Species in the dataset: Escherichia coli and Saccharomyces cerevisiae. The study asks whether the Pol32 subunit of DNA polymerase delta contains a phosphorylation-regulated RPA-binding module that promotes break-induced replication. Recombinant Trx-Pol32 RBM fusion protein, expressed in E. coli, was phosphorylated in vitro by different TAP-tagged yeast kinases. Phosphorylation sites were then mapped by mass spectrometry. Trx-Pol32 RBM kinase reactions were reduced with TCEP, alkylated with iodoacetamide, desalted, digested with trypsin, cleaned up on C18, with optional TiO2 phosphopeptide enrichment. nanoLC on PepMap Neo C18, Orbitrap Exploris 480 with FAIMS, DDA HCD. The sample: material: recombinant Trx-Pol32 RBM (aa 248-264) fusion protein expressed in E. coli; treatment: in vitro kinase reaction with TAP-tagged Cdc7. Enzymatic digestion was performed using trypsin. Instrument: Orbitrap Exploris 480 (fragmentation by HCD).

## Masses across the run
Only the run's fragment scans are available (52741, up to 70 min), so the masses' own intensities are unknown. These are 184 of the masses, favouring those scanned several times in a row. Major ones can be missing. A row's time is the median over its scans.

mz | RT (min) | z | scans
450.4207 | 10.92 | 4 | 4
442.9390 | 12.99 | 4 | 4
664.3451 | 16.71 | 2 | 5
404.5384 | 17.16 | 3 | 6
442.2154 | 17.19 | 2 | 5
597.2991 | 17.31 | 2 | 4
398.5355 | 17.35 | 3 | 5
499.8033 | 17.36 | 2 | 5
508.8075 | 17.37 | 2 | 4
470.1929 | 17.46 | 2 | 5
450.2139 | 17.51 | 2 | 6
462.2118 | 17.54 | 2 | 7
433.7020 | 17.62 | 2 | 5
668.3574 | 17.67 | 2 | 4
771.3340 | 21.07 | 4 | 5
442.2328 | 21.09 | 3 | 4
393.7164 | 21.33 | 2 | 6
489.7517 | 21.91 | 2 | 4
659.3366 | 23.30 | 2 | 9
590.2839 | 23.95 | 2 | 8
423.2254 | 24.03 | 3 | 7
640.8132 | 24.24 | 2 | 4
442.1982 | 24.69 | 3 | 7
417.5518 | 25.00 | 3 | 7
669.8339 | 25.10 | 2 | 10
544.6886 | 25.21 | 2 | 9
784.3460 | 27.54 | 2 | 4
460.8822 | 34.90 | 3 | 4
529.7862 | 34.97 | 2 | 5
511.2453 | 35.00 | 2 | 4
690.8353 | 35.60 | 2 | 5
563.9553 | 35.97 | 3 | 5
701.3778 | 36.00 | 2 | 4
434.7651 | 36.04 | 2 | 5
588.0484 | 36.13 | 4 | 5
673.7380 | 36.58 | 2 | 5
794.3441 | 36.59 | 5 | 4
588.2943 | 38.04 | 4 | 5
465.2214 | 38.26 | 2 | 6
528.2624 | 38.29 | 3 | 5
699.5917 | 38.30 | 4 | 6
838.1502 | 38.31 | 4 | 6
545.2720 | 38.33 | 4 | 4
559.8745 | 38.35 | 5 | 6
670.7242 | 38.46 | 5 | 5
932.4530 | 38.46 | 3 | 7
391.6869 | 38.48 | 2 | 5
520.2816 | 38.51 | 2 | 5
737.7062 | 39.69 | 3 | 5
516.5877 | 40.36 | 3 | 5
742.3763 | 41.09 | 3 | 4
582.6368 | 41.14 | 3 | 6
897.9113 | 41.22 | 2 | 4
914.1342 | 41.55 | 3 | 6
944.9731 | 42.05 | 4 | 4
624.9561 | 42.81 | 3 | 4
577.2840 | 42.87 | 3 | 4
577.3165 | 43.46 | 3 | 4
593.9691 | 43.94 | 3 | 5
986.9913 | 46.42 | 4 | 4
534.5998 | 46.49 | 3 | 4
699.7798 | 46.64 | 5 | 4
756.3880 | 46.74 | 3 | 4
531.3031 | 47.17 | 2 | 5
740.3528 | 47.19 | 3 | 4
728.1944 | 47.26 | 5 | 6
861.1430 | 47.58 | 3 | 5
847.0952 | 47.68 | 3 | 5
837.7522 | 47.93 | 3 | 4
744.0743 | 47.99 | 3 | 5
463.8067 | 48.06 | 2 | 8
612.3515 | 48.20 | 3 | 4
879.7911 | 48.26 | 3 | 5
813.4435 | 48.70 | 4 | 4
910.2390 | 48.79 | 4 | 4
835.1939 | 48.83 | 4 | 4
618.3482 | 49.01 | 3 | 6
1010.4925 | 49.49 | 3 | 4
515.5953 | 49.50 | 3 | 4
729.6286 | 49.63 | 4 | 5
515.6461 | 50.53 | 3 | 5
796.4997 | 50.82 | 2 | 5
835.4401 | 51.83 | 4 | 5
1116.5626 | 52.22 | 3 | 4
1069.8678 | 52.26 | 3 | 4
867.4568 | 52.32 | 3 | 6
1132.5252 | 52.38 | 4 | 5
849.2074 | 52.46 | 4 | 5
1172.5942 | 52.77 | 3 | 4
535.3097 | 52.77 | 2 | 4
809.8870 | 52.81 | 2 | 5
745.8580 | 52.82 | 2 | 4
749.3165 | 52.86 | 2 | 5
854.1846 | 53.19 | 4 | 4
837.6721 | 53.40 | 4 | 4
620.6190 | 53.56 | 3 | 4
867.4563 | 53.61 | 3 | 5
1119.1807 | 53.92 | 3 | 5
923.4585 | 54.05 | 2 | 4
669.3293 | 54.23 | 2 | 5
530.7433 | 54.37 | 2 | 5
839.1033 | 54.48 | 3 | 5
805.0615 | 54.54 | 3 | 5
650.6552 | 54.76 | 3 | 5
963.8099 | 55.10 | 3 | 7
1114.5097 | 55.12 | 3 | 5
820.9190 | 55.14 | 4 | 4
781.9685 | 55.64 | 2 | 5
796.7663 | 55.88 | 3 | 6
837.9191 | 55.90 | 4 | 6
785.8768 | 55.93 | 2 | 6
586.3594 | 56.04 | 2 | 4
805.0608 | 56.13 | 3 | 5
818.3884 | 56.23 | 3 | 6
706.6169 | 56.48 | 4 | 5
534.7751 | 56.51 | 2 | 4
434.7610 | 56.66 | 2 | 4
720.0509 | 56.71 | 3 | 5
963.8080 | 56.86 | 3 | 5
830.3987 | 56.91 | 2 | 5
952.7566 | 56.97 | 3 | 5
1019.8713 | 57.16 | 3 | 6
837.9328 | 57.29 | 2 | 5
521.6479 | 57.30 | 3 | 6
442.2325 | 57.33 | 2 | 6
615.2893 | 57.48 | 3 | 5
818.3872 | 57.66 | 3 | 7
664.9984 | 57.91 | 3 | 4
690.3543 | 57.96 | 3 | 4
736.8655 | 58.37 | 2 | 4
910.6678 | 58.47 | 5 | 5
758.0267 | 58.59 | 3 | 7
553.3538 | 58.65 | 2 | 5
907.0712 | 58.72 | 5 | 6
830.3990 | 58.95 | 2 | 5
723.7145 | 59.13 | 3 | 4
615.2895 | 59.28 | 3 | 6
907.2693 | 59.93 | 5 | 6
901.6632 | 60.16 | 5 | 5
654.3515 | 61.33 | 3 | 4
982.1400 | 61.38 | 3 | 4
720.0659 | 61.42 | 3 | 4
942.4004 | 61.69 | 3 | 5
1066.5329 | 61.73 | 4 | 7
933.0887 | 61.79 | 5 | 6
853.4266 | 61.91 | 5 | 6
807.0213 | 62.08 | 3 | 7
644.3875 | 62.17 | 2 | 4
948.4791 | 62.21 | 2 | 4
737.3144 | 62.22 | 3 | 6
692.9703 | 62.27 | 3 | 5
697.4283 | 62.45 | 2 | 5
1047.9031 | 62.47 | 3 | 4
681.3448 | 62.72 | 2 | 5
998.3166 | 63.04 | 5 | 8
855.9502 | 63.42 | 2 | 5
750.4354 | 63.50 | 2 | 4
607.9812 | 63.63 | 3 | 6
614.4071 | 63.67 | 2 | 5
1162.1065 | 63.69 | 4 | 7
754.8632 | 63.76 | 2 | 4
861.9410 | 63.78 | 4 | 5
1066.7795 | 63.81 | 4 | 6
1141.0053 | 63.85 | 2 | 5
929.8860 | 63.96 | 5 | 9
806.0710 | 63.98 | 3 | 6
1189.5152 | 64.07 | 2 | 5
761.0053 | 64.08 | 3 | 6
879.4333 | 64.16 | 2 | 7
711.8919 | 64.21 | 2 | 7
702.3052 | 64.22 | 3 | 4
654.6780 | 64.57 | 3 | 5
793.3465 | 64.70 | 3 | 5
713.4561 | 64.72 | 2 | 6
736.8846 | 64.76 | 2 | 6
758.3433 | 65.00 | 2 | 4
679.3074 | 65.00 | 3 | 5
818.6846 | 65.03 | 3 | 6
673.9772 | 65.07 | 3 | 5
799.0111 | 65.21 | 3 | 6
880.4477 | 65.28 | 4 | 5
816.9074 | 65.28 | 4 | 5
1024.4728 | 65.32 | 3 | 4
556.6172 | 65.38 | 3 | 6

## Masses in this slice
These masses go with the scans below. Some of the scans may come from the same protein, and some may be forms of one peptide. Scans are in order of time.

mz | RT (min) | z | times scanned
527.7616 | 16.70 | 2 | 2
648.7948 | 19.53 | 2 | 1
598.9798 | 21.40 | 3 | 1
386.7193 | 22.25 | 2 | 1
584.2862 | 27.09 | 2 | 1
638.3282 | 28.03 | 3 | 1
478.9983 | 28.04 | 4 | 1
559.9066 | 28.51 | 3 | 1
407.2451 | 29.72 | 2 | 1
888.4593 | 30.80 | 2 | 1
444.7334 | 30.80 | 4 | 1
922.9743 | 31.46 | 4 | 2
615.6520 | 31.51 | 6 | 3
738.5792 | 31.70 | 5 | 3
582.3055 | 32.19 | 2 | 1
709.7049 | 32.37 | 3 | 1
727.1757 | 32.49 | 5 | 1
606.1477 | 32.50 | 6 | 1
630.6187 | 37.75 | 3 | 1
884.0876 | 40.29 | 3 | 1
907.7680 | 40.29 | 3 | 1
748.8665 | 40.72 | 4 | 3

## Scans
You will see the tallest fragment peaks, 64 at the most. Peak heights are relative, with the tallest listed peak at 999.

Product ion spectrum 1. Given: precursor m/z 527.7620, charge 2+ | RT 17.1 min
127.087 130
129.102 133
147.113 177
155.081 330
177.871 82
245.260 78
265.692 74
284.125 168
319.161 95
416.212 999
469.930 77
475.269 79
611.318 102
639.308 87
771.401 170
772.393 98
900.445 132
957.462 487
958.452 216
Candidates, best first:
1) PGEGGQLPGDK	0.99
Source protein: Glutamate synthase [NADPH] large chain (gltB, P09831)
Ion assignments:
147.11  y1
319.16  y3
416.21  y4
771.40  y8
900.45  y9
957.46  y10
155.08  b2
284.13  b3
639.31  b7
129.10  y1-H2O
127.09  a2
611.32  a7

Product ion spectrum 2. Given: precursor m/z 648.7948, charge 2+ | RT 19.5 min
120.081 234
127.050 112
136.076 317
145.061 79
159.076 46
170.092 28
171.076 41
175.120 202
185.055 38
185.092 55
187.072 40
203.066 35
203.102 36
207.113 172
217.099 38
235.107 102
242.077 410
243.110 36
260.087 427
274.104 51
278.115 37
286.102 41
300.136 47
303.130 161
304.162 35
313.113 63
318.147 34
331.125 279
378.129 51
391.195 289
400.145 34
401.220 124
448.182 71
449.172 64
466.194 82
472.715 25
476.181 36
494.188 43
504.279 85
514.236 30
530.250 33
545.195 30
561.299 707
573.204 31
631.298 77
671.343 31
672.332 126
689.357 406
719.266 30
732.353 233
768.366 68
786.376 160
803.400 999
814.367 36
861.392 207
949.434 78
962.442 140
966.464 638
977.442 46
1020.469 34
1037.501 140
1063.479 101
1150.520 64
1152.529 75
Candidates, best first:
1) GSDAYNQGLSER	0.99
Source protein: Outer membrane protein A (ompA, P0A911)
Ion assignments:
175.12  y1
304.16  y2
391.20  y3
504.28  y4
561.30  y5
689.36  y6
803.40  y7
966.46  y8
1037.50  y9
1152.53  y10
145.06  b2
260.09  b3
331.13  b4
494.19  b5
671.34  y6-H2O
672.33  y6-NH3
786.38  y7-NH3
949.43  y8-NH3
1020.47  y9-NH3
127.05  b2-H2O
242.08  b3-H2O
313.11  b4-H2O
476.18  b5-H2O
719.27  b7-NH3
303.13  a4
466.19  a5
159.08  int. DA-CO
185.06  int. SD-H2O
187.07  int. DA
203.07  int. SD
207.11  int. AY-CO
235.11  int. AY
243.11  int. NQ
274.10  int. SDA
278.12  int. YN
136.08  immonium Y

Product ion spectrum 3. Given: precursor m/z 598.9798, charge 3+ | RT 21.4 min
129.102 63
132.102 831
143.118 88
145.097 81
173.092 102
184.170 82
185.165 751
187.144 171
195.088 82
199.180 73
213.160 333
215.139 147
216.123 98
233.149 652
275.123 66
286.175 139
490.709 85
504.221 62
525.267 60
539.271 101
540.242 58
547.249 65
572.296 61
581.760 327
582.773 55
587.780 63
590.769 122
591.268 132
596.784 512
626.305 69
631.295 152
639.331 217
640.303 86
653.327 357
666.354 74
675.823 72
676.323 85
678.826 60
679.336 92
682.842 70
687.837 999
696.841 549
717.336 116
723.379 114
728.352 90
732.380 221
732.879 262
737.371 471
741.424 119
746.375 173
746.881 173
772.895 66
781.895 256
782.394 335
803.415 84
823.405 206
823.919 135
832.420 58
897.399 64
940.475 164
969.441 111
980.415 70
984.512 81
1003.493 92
Candidates, best first:
1) IVSTQHHHHDLSVATL	0.99
Source protein: Nickel-responsive regulator (nikR, P0A6Z8)
Ion assignments:
132.10  y1
233.15  y2
213.16  b2
666.35  b6
803.42  b7
940.48  b8
539.27  b9++
596.78  b10++
653.33  b11++
696.84  b12++
746.38  b13++
781.90  b14++
832.42  b15++
215.14  y2-H2O
286.18  y3-H2O
587.78  b10-H2O++
687.84  b12-H2O++
737.37  b13-H2O++
772.90  b14-H2O++
185.17  a2
145.10  int. AT-CO
173.09  int. AT
275.12  int. HH
540.24  int. QHHH
746.88  b13++ M+1
782.39  b14++ M+1

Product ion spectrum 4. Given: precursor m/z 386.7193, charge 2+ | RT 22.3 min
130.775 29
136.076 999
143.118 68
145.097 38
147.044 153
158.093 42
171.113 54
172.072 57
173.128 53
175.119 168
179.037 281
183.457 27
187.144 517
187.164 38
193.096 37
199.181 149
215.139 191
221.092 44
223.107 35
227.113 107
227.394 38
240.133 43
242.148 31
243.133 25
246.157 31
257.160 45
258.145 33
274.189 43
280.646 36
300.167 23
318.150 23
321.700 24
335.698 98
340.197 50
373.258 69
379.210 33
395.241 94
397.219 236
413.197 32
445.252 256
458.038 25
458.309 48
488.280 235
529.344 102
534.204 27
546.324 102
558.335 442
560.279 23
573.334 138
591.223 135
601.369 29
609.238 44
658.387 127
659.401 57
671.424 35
Candidates, best first:
1) NGLDVVR	0.90
Source protein: L-lactate dehydrogenase (lldD, P33232)
Ion assignments:
175.12  y1
274.19  y2
373.26  y3
488.28  y4
601.37  y5
658.39  y6
172.07  b2
158.09  y1-NH3
257.16  a3

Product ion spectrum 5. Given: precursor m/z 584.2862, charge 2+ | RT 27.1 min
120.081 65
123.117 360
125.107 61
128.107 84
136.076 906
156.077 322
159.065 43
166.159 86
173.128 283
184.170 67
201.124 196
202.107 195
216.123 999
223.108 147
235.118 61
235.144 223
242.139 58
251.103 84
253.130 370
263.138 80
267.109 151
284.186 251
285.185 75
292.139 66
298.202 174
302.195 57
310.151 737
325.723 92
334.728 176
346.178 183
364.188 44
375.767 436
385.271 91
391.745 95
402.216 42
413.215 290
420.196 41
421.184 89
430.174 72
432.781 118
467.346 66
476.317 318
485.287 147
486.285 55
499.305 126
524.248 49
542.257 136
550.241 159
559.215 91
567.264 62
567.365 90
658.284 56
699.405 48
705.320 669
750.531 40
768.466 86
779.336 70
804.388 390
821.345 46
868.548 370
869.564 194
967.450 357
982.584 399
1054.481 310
Candidates, best first:
1) LSYVYEHEK	0.99
Source protein: Nickel-responsive regulator (nikR, P0A6Z8)
Ion assignments:
413.22  y3
542.26  y4
705.32  y5
804.39  y6
967.45  y7
1054.48  y8
201.12  b2
364.19  b3
524.25  y4-H2O
346.18  b3-H2O
173.13  a2
430.17  int. YEH
559.22  int. YEHE
136.08  immonium Y

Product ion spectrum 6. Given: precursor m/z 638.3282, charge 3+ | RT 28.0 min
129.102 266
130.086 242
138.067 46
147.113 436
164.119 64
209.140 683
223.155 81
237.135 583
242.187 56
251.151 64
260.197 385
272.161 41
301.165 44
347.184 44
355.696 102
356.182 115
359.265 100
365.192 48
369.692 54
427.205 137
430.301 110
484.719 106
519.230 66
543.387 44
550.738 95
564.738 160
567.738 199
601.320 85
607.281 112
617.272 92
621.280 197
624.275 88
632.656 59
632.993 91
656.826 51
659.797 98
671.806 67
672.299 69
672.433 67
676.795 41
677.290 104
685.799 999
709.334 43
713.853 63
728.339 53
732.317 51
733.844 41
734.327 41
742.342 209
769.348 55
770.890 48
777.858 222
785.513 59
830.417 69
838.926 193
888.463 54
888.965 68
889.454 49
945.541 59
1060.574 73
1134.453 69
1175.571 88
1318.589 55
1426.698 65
Candidates, best first:
1) HVHINHDDC[Carbamidomethyl]LEIAVLK	0.99
Source protein: Nickel-responsive regulator (nikR, P0A6Z8)
Ion assignments:
147.11  y1
260.20  y2
359.27  y3
430.30  y4
543.39  y5
672.43  y6
785.51  y7
945.54  y8
1060.57  y9
656.83  y11++
1426.70  y12
713.85  y12++
838.93  y14++
888.46  y15++
237.14  b2
601.32  b5
301.17  b5++
369.69  b6++
427.21  b7++
484.72  b8++
564.74  b9++
621.28  b10++
685.80  b11++
742.34  b12++
777.86  b13++
129.10  y1-H2O
130.09  y1-NH3
242.19  y2-H2O
830.42  y14-NH3++
356.18  b3-H2O
676.80  b11-H2O++
677.29  b11-NH3++
769.35  b13-NH3++
209.14  a2
632.66  precursor-NH3+++
223.16  int. HI-CO
251.15  int. HI
365.19  int. HIN
632.99  precursor-NH3+++ M+1
888.97  y15++ M+1

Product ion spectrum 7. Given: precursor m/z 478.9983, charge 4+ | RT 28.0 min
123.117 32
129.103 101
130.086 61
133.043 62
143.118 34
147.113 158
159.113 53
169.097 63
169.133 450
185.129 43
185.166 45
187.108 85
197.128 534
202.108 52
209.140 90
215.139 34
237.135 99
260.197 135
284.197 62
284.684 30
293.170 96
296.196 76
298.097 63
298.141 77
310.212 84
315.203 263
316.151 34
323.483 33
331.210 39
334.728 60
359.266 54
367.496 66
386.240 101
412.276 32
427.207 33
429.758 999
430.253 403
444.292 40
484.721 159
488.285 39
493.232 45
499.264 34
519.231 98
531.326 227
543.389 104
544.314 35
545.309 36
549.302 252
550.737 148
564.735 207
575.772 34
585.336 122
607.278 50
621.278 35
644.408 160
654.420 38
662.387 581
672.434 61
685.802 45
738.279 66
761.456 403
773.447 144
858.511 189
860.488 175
Same neutral mass as scan 6, at another charge and at about the same time. Shared peaks include scan 6's b9++, b10++, b11++, y1, y2, y3, y5 and y6.
Candidates, best first:
1) HVHINHDDC[Carbamidomethyl]LEIAVLK	0.99
Source protein: Nickel-responsive regulator (nikR, P0A6Z8)
Ion assignments:
147.11  y1
260.20  y2
359.27  y3
543.39  y5
672.43  y6
237.14  b2
427.21  b7++
484.72  b8++
323.48  b8+++
564.74  b9++
621.28  b10++
685.80  b11++
129.10  y1-H2O
130.09  y1-NH3
654.42  y6-H2O
209.14  a2
133.04  immonium C(cam)

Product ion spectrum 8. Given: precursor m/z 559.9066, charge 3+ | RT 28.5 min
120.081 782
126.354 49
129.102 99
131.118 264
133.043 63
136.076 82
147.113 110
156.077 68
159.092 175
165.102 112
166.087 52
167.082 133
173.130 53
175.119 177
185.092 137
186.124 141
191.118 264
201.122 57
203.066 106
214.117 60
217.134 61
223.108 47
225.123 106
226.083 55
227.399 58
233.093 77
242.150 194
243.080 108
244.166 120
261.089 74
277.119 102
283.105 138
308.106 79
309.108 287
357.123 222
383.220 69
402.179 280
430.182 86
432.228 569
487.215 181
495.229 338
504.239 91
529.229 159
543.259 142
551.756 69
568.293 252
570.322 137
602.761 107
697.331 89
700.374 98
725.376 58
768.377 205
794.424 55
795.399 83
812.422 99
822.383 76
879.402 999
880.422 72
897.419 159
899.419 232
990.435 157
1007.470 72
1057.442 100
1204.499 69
Candidates, best first:
1) EMNVFC[Carbamidomethyl]EAEGQAHR	0.99
Source protein: Glutamate synthase [NADPH] large chain (gltB, P09831)
Ion assignments:
175.12  y1
383.22  y3
568.29  y5
697.33  y6
768.38  y7
897.42  y8
1057.44  y9
529.23  y9++
1204.50  y10
602.76  y10++
261.09  b2
879.40  y8-H2O
243.08  b2-H2O
357.12  b3-H2O
233.09  a2
120.08  immonium F
133.04  immonium C(cam)

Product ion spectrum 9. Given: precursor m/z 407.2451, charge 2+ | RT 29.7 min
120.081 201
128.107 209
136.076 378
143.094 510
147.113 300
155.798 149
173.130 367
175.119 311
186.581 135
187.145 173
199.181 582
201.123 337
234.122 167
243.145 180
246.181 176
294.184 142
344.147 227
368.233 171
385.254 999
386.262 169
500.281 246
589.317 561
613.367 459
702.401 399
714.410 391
Candidates, best first:
1) VTLDPLR	0.98
Source protein: Sensor protein EvgS (evgS, P58402)
Ion assignments:
175.12  y1
385.25  y3
500.28  y4
613.37  y5
714.41  y6
201.12  b2
368.23  y3-NH3
173.13  a2

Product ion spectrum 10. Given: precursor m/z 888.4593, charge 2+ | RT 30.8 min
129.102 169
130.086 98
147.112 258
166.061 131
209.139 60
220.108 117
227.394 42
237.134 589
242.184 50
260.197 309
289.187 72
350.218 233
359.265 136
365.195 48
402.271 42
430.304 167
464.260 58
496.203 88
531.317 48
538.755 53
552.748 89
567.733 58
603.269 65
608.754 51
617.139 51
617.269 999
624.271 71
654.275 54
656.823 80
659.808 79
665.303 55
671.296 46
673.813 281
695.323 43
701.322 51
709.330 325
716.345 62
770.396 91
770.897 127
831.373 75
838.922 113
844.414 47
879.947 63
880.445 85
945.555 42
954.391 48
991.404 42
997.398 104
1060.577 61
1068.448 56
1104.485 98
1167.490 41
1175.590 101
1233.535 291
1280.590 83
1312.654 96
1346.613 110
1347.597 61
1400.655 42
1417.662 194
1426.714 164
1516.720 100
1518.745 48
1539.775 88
Compared with scan 6, the neutral mass is about 137.06 Da lighter. The peaks in common include that scan's y2, y3, y4, y8, y9, y11++, y12 and y14++. Shifted by that mass, divided by the ion's charge: scan 6's b5 to 464.26 (b4 here), b9++ to 496.20 (b8++ here), b10++ to 552.75 (b9++ here), b11++ to 617.27 (b10++ here), b12++ to 673.81 (b11++ here).
Candidates, best first:
1) VHINHDDC[Carbamidomethyl]LEIAVLK	0.99
Source protein: Nickel-responsive regulator (nikR, P0A6Z8)
Ion assignments:
147.11  y1
260.20  y2
359.27  y3
430.30  y4
945.56  y8
1060.58  y9
1175.59  y10
1312.65  y11
656.82  y11++
1426.71  y12
1539.78  y13
770.40  y13++
838.92  y14++
237.13  b2
350.22  b3
464.26  b4
716.35  b6
831.37  b7
991.40  b8
496.20  b8++
1104.49  b9
552.75  b9++
1233.54  b10
617.27  b10++
1346.61  b11
673.81  b11++
1417.66  b12
709.33  b12++
1516.72  b13
129.10  y1-H2O
130.09  y1-NH3
242.18  y2-H2O
608.75  b10-NH3++
665.30  b11-NH3++
209.14  a2
879.95  precursor-NH3++
365.20  int. HIN
770.90  y13++ M+1
880.45  precursor-NH3++ M+1

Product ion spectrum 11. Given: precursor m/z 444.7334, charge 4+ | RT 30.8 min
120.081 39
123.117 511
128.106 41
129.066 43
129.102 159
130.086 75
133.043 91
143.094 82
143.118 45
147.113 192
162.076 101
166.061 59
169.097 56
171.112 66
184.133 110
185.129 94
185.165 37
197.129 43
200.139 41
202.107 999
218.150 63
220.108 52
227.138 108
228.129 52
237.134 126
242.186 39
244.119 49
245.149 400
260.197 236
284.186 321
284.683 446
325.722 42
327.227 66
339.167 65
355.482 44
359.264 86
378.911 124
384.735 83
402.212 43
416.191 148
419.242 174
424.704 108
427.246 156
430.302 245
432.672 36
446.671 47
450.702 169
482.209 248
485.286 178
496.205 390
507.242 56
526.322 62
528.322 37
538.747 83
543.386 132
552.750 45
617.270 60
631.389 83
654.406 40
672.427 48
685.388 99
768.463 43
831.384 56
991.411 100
Same neutral mass as scan 10, in a different charge state and at about the same time. Shared peaks include scan 10's b8, b8++, b9++, b10++, y1, y2, y3 and y4.
Candidates, best first:
1) VHINHDDC[Carbamidomethyl]LEIAVLK	0.99
Source protein: Nickel-responsive regulator (nikR, P0A6Z8)
Ion assignments:
147.11  y1
260.20  y2
359.26  y3
430.30  y4
543.39  y5
672.43  y6
237.13  b2
416.19  b7++
991.41  b8
496.21  b8++
552.75  b9++
617.27  b10++
129.10  y1-H2O
130.09  y1-NH3
242.19  y2-H2O
133.04  immonium C(cam)

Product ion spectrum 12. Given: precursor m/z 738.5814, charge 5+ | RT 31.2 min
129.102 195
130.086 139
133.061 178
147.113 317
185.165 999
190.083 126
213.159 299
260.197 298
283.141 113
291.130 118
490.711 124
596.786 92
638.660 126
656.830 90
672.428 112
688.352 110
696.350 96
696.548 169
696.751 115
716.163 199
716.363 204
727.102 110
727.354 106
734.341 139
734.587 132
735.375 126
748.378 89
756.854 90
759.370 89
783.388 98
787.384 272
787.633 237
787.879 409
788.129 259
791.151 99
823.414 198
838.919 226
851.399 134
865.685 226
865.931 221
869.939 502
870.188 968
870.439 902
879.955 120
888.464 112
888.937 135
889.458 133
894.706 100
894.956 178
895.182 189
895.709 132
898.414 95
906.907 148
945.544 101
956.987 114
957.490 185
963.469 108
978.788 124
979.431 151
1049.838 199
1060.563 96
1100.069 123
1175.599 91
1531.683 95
Against scan 7, this peptide measures about 1775.91 Da heavier. Recurring here: scan 7's y1, y2 and y6.
Candidates, best first:
1) IVSTQHHHHDLSVATLHVHINHDDC[Carbamidomethyl]LEIAVLK	0.90
Source protein: Nickel-responsive regulator (nikR, P0A6Z8)
Ion assignments:
147.11  y1
260.20  y2
672.43  y6
945.54  y8
1060.56  y9
1175.60  y10
656.83  y11++
838.92  y14++
888.46  y15++
956.99  y16++
213.16  b2
596.79  b10++
957.49  b17++
638.66  b17+++
129.10  y1-H2O
130.09  y1-NH3
823.41  b15-H2O++
879.96  b16-H2O++
185.17  a2

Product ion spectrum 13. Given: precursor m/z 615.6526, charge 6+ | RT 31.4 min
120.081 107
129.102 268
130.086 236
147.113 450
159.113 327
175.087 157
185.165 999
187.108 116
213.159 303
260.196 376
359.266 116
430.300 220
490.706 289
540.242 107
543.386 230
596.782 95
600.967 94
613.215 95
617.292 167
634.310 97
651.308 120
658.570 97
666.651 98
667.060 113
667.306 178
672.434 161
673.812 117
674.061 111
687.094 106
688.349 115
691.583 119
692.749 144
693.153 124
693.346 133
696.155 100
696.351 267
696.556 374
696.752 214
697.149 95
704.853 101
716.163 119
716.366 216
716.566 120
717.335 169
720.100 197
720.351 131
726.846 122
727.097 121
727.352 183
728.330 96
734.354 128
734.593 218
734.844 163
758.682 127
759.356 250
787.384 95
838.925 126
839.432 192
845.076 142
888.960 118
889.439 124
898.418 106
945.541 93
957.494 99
Same neutral mass as scan 12, at another charge and at about the same time. Recurring here: that scan's b2, b10++, b17++, y1, y2, y6, y8 and y14++.
Candidates, best first:
1) IVSTQHHHHDLSVATLHVHINHDDC[Carbamidomethyl]LEIAVLK	0.90
Source protein: Nickel-responsive regulator (nikR, P0A6Z8)
Ion assignments:
147.11  y1
260.20  y2
359.27  y3
430.30  y4
543.39  y5
672.43  y6
945.54  y8
838.93  y14++
213.16  b2
596.78  b10++
888.96  b16++
957.49  b17++
129.10  y1-H2O
130.09  y1-NH3
704.85  y12-H2O++
185.17  a2
540.24  int. QHHH
839.43  y14++ M+1

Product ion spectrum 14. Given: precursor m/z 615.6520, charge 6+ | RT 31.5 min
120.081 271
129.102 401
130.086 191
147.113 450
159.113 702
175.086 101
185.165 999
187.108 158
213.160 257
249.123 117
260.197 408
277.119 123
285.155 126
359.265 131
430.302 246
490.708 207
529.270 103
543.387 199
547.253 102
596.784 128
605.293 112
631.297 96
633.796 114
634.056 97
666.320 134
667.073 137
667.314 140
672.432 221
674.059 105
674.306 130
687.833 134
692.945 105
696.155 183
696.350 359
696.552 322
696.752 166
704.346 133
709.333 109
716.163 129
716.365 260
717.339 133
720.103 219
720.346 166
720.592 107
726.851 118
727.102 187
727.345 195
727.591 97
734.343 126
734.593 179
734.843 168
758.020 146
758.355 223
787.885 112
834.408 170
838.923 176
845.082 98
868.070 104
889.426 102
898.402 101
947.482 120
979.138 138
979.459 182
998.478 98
Same neutral mass as scan 12, at another charge and at about the same time. Recurring here: scan 12's b2, b10++, y1, y2, y6 and y14++.
Candidates, best first:
1) IVSTQHHHHDLSVATLHVHINHDDC[Carbamidomethyl]LEIAVLK	0.90
Source protein: Nickel-responsive regulator (nikR, P0A6Z8)
Ion assignments:
147.11  y1
260.20  y2
359.27  y3
430.30  y4
543.39  y5
672.43  y6
838.92  y14++
213.16  b2
596.78  b10++
129.10  y1-H2O
130.09  y1-NH3
687.83  b12-H2O++
185.17  a2

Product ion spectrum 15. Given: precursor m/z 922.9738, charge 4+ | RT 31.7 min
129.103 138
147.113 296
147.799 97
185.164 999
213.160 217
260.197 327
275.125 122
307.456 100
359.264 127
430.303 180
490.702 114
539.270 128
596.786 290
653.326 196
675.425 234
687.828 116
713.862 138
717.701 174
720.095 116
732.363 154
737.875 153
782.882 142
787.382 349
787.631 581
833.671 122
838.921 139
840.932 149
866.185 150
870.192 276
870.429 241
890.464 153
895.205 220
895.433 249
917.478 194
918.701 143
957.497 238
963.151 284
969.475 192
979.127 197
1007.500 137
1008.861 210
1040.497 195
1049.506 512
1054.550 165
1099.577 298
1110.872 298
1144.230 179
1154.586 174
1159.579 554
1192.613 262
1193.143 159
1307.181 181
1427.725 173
The same neutral mass as scan 14, at another charge and at about the same time. The peaks in common include scan 14's b2, b10++, y1, y2, y3, y4 and y14++.
Candidates, best first:
1) IVSTQHHHHDLSVATLHVHINHDDC[Carbamidomethyl]LEIAVLK	0.90
Source protein: Nickel-responsive regulator (nikR, P0A6Z8)
Ion assignments:
147.11  y1
260.20  y2
359.26  y3
430.30  y4
713.86  y12++
838.92  y14++
1099.58  y19++
1192.61  y21++
1159.58  y30+++
213.16  b2
539.27  b9++
596.79  b10++
653.33  b11++
957.50  b17++
1049.51  b27+++
1110.87  b29+++
129.10  y1-H2O
687.83  b12-H2O++
185.16  a2
275.13  int. HH

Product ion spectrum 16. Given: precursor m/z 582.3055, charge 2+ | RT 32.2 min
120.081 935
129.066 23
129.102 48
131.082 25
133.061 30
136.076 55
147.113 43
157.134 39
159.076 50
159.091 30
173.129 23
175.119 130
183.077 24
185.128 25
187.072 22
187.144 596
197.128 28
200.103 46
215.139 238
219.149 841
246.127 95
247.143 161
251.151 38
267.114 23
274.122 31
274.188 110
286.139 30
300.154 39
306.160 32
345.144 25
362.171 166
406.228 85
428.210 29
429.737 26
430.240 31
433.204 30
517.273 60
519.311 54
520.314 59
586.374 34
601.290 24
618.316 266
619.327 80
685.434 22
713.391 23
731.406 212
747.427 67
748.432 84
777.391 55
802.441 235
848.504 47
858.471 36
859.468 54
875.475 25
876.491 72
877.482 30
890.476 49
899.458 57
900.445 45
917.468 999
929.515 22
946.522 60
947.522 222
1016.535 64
Candidates, best first:
1) FVDALTNEVR	0.99
Source protein: Sensor protein EvgS (evgS, P58402)
Ion assignments:
175.12  y1
274.19  y2
517.27  y4
618.32  y5
731.41  y6
802.44  y7
917.47  y8
1016.54  y9
247.14  b2
362.17  b3
433.20  b4
601.29  y5-NH3
713.39  y6-H2O
899.46  y8-H2O
900.45  y8-NH3
219.15  a2
157.13  int. AL-CO
159.08  int. DA-CO
185.13  int. AL
187.07  int. DA
286.14  int. VDA
300.15  int. DAL
120.08  immonium F
Probably mixed in: TLAQEVLGTTK (2+, m/z 580.83): y1 147.11, b2 215.14, y4 406.23, y5 519.31, y7 747.43, y9 946.52

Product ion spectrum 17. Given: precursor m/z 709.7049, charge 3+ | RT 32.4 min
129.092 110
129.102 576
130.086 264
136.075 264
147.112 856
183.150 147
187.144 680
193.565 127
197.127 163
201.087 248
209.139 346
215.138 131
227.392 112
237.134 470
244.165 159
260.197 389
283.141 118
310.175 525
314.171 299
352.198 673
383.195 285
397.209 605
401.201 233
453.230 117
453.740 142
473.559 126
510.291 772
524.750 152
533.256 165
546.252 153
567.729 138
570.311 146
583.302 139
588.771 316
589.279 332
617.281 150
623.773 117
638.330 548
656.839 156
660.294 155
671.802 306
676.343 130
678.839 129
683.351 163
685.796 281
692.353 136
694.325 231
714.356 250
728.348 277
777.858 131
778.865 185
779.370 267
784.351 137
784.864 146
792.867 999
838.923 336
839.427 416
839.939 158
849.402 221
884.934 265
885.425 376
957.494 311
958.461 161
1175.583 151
Against scan 7, the neutral mass is about 214.13 Da heavier. Recurring here: that scan's y1 and y2. Shifted by that mass, divided by the ion's charge: scan 7's b9++ to 671.80 (b11++ here), b10++ to 728.35 (b12++ here), b11++ to 792.87 (b13++ here).
Candidates, best first:
1) TLHVHINHDDC[Carbamidomethyl]LEIAVLK	0.99
Source protein: Nickel-responsive regulator (nikR, P0A6Z8)
Ion assignments:
147.11  y1
260.20  y2
1175.58  y10
656.84  y11++
838.92  y14++
638.33  y16+++
215.14  b2
352.20  b3
671.80  b11++
728.35  b12++
792.87  b13++
849.40  b14++
884.93  b15++
129.10  y1-H2O
130.09  y1-NH3
197.13  b2-H2O
570.31  b5-H2O
784.35  b13-NH3++
187.14  a2
314.17  int. EIA
839.43  y14++ M+1

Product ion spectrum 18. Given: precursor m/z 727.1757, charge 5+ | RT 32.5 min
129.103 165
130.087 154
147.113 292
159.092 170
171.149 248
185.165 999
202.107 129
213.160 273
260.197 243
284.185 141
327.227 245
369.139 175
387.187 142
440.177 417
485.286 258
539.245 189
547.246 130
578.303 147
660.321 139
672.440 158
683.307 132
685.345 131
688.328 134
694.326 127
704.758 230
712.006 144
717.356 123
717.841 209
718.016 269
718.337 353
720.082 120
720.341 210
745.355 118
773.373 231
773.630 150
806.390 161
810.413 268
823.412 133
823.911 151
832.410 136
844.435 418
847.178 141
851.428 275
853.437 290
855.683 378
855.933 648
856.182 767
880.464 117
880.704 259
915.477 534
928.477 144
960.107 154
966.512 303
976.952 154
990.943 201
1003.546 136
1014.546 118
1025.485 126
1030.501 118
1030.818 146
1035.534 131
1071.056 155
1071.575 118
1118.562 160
Relative to scan 15, the neutral mass is about 57.02 Da lighter. Recurring here: scan 15's b2, y1 and y2. Shifted by that mass, divided by the ion's charge: that scan's b27+++ to 1030.50, y12++ to 685.35, y14++ to 810.41, y19++ to 1071.06.
Candidates, best first:
1) IVSTQHHHHDLSVATLHVHINHDDCLEIAVLK	0.90
Source protein: Nickel-responsive regulator (nikR, P0A6Z8)
Ion assignments:
147.11  y1
260.20  y2
672.44  y6
1003.55  y9
1118.56  y10
685.35  y12++
810.41  y14++
928.48  y16++
1035.53  y18++
1071.06  y19++
213.16  b2
832.41  b15++
1030.50  b27+++
129.10  y1-H2O
130.09  y1-NH3
851.43  y15-NH3++
688.33  b12-NH3++
773.37  b14-NH3++
823.41  b15-H2O++
823.91  b15-NH3++
880.46  b16-NH3++
185.17  a2

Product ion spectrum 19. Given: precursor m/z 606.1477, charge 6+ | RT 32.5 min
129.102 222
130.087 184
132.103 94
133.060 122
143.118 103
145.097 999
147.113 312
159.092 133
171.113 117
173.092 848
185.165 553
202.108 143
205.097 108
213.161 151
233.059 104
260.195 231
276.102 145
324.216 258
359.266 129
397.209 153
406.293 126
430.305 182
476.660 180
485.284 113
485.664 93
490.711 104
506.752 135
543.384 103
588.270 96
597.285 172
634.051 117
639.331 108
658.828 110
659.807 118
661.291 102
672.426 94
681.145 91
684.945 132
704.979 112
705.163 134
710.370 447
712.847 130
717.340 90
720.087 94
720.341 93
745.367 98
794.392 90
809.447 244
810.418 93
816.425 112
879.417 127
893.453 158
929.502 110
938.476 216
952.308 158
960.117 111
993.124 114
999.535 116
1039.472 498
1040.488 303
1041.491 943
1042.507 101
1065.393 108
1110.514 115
The same neutral mass as scan 18, in a different charge state and at about the same time. Shared peaks include scan 18's b2, y1, y2, y6 and y14++.
Candidates, best first:
1) IVSTQHHHHDLSVATLHVHINHDDCLEIAVLK	0.90
Source protein: Nickel-responsive regulator (nikR, P0A6Z8)
Ion assignments:
147.11  y1
260.20  y2
359.27  y3
430.31  y4
543.38  y5
672.43  y6
810.42  y14++
213.16  b2
129.10  y1-H2O
130.09  y1-NH3
588.27  b10-NH3++
185.17  a2

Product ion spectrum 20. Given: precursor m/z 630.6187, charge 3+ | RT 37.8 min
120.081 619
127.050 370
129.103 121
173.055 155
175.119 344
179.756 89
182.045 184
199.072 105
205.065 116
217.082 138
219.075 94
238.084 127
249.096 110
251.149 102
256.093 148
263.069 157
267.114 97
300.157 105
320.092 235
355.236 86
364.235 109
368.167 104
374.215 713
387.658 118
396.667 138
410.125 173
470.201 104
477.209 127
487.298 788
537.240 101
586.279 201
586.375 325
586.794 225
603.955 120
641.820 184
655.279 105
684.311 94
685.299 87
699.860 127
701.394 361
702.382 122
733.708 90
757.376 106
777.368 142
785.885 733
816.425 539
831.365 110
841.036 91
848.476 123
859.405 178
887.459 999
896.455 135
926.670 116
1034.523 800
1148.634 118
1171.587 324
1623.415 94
Candidates, best first:
1) GDM[Oxidation]GDVQHFADDVIAQR	0.99
Source protein: Nickel-responsive regulator (nikR, P0A6Z8)
Ion assignments:
175.12  y1
374.22  y3
487.30  y4
586.38  y5
701.39  y6
816.43  y7
887.46  y8
1034.52  y9
1171.59  y10
699.86  y12++
757.38  y13++
785.89  y14++
859.41  y15++
173.06  b2
320.09  b3
641.82  y11-NH3++
777.37  y14-NH3++
256.09  b3-CH4SO
205.07  int. M[Oxidation]G
263.07  int. DM[Oxidation]
120.08  immonium F

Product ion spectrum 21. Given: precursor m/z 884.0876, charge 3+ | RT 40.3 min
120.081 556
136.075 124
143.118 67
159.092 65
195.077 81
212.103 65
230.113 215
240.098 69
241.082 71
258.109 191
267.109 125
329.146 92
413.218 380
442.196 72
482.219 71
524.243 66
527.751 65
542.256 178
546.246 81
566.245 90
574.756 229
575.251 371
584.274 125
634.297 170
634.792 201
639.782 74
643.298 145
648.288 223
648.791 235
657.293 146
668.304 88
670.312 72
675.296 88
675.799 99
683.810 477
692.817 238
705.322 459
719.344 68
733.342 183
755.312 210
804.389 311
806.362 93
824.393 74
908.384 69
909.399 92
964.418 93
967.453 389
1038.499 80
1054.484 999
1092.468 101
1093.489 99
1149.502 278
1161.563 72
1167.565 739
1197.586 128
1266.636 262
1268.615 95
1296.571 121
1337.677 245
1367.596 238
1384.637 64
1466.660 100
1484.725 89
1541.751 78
Relative to scan 5, the neutral mass is about 1482.68 Da heavier. Recurring here: that scan's y3, y4, y5, y6, y7 and y8.
Candidates, best first:
1) QEATQQHGTQGFAVLSYVYEHEK	0.99
Source protein: Nickel-responsive regulator (nikR, P0A6Z8)
Ion assignments:
413.22  y3
542.26  y4
705.32  y5
804.39  y6
967.45  y7
1054.48  y8
527.75  y8++
1167.57  y9
1266.64  y10
1337.68  y11
1484.73  y12
1541.75  y13
1161.56  y20++
258.11  b2
329.15  b3
657.29  b12++
1384.64  b13
692.82  b13++
524.24  y4-H2O
1038.50  y18-NH3++
240.10  b2-H2O
241.08  b2-NH3
668.30  b6-H2O
964.42  b9-NH3
482.22  b9-H2O++
1092.47  b10-NH3
546.25  b10-H2O++
1149.50  b11-NH3
574.76  b11-H2O++
575.25  b11-NH3++
1296.57  b12-NH3
648.29  b12-H2O++
648.79  b12-NH3++
1367.60  b13-NH3
683.81  b13-H2O++
1466.66  b14-NH3
733.34  b14-H2O++
230.11  a2
267.11  int. EH
120.08  immonium F
136.08  immonium Y

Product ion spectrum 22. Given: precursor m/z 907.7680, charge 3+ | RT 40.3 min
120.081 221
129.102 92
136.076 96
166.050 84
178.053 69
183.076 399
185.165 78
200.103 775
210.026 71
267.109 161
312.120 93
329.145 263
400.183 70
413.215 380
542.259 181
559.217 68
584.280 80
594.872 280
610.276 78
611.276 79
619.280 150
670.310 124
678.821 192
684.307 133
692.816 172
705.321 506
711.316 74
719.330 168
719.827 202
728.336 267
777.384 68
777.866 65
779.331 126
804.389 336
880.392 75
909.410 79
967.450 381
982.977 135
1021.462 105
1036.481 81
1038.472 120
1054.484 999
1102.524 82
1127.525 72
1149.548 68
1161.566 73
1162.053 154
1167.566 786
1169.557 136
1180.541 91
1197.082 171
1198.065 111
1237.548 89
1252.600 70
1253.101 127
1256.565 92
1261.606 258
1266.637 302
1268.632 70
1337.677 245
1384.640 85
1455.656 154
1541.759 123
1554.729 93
Relative to scan 21, this peptide measures about 71.04 Da heavier. Recurring here: scan 21's y6, y7, y8, y9, y10, y11, y13 and y20++. Shifted by that mass, divided by the ion's charge: that scan's b2 to 329.15 (b3 here), b3 to 400.18 (b4 here), b12++ to 692.82 (b13++ here), b13 to 1455.66 (b14 here), b13++ to 728.34 (b14++ here).
Candidates, best first:
1) AQEATQQHGTQGFAVLSYVYEHEK	0.99
Source protein: Nickel-responsive regulator (nikR, P0A6Z8)
Ion assignments:
413.22  y3
542.26  y4
705.32  y5
804.39  y6
967.45  y7
1054.48  y8
1167.57  y9
584.28  y9++
1266.64  y10
1337.68  y11
1541.76  y13
982.98  y17++
1161.57  y20++
1197.08  y21++
1261.61  y22++
200.10  b2
329.15  b3
400.18  b4
1180.54  b11
1237.55  b12
619.28  b12++
1384.64  b13
692.82  b13++
1455.66  b14
728.34  b14++
1554.73  b15
777.87  b15++
129.10  y1-H2O
1036.48  y8-H2O
1149.55  y9-H2O
1102.52  y19-NH3++
1252.60  y22-H2O++
1253.10  y22-NH3++
183.08  b2-NH3
312.12  b3-NH3
611.28  b6-H2O
610.28  b12-H2O++
684.31  b13-NH3++
719.33  b14-H2O++
719.83  b14-NH3++
267.11  int. EH
559.22  int. YEHE
120.08  immonium F
136.08  immonium Y

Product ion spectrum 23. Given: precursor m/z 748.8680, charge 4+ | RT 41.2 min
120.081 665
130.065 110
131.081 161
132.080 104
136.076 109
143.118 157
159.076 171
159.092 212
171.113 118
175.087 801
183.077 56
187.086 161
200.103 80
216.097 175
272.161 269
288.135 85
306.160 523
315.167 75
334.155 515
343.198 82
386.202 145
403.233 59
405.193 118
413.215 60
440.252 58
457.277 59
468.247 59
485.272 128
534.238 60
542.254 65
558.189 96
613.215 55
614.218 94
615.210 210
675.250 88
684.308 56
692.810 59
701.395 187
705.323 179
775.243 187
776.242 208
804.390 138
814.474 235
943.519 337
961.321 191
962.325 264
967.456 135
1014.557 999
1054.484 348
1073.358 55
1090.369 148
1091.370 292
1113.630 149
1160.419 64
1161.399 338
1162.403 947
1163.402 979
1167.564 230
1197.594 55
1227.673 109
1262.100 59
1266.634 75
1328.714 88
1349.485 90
Relative to scan 22, this peptide measures about 271.16 Da heavier. Shared peaks include scan 22's y3, y4, y5, y6, y7, y8, y9 and y10.
Candidates, best first:
1) SALAQEATQQHGTQGFAVLSYVYEHEK	0.90
Source protein: Nickel-responsive regulator (nikR, P0A6Z8)
Ion assignments:
413.22  y3
542.25  y4
705.32  y5
804.39  y6
967.46  y7
1054.48  y8
1167.56  y9
1266.63  y10
159.08  b2
272.16  b3
343.20  b4
131.08  a2
120.08  immonium F
136.08  immonium Y

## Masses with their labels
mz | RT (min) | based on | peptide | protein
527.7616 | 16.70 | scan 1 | PGEGGQLPGDK | gltB
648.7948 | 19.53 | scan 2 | GSDAYNQGLSER | ompA
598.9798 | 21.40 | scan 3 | IVSTQHHHHDLSVATL | nikR
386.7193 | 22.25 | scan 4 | NGLDVVR | lldD
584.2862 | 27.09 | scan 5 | LSYVYEHEK | nikR
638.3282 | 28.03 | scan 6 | HVHINHDDC[Carbamidomethyl]LEIAVLK | nikR
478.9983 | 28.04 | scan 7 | HVHINHDDC[Carbamidomethyl]LEIAVLK | nikR
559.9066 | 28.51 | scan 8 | EMNVFC[Carbamidomethyl]EAEGQAHR | gltB
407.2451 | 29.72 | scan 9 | VTLDPLR | evgS
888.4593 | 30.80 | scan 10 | VHINHDDC[Carbamidomethyl]LEIAVLK | nikR
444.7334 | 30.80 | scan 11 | VHINHDDC[Carbamidomethyl]LEIAVLK | nikR
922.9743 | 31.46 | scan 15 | IVSTQHHHHDLSVATLHVHINHDDC[Carbamidomethyl]LEIAVLK | nikR
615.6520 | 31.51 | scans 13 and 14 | IVSTQHHHHDLSVATLHVHINHDDC[Carbamidomethyl]LEIAVLK | nikR
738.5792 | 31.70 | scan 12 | IVSTQHHHHDLSVATLHVHINHDDC[Carbamidomethyl]LEIAVLK | nikR
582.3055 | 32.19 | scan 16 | FVDALTNEVR | evgS
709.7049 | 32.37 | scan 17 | TLHVHINHDDC[Carbamidomethyl]LEIAVLK | nikR
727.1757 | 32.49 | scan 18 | IVSTQHHHHDLSVATLHVHINHDDCLEIAVLK | nikR
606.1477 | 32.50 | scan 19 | IVSTQHHHHDLSVATLHVHINHDDCLEIAVLK | nikR
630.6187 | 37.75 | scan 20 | GDM[Oxidation]GDVQHFADDVIAQR | nikR
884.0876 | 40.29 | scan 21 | QEATQQHGTQGFAVLSYVYEHEK | nikR
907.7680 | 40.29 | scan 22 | AQEATQQHGTQGFAVLSYVYEHEK | nikR
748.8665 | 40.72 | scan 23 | SALAQEATQQHGTQGFAVLSYVYEHEK | nikR

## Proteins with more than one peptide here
- Scans 1 and 8: 2 peptides of Glutamate synthase [NADPH] large chain (gltB, P09831). These scans cover residues 536-549 and 938-948 of its 1486 residues.
- Scans 3, 5, 6, 7, 10, 11, 12, 13, 14, 15, 17, 18, 19, 20, 21, 22 and 23: 10 peptides of Nickel-responsive regulator (nikR, P0A6Z8). These scans cover residues 38-64 and 71-119 of its 133 residues.
- Scans 9 and 16: 2 peptides of Sensor protein EvgS (evgS, P58402). These scans cover residues 37-43 and 259-268 of its 1197 residues.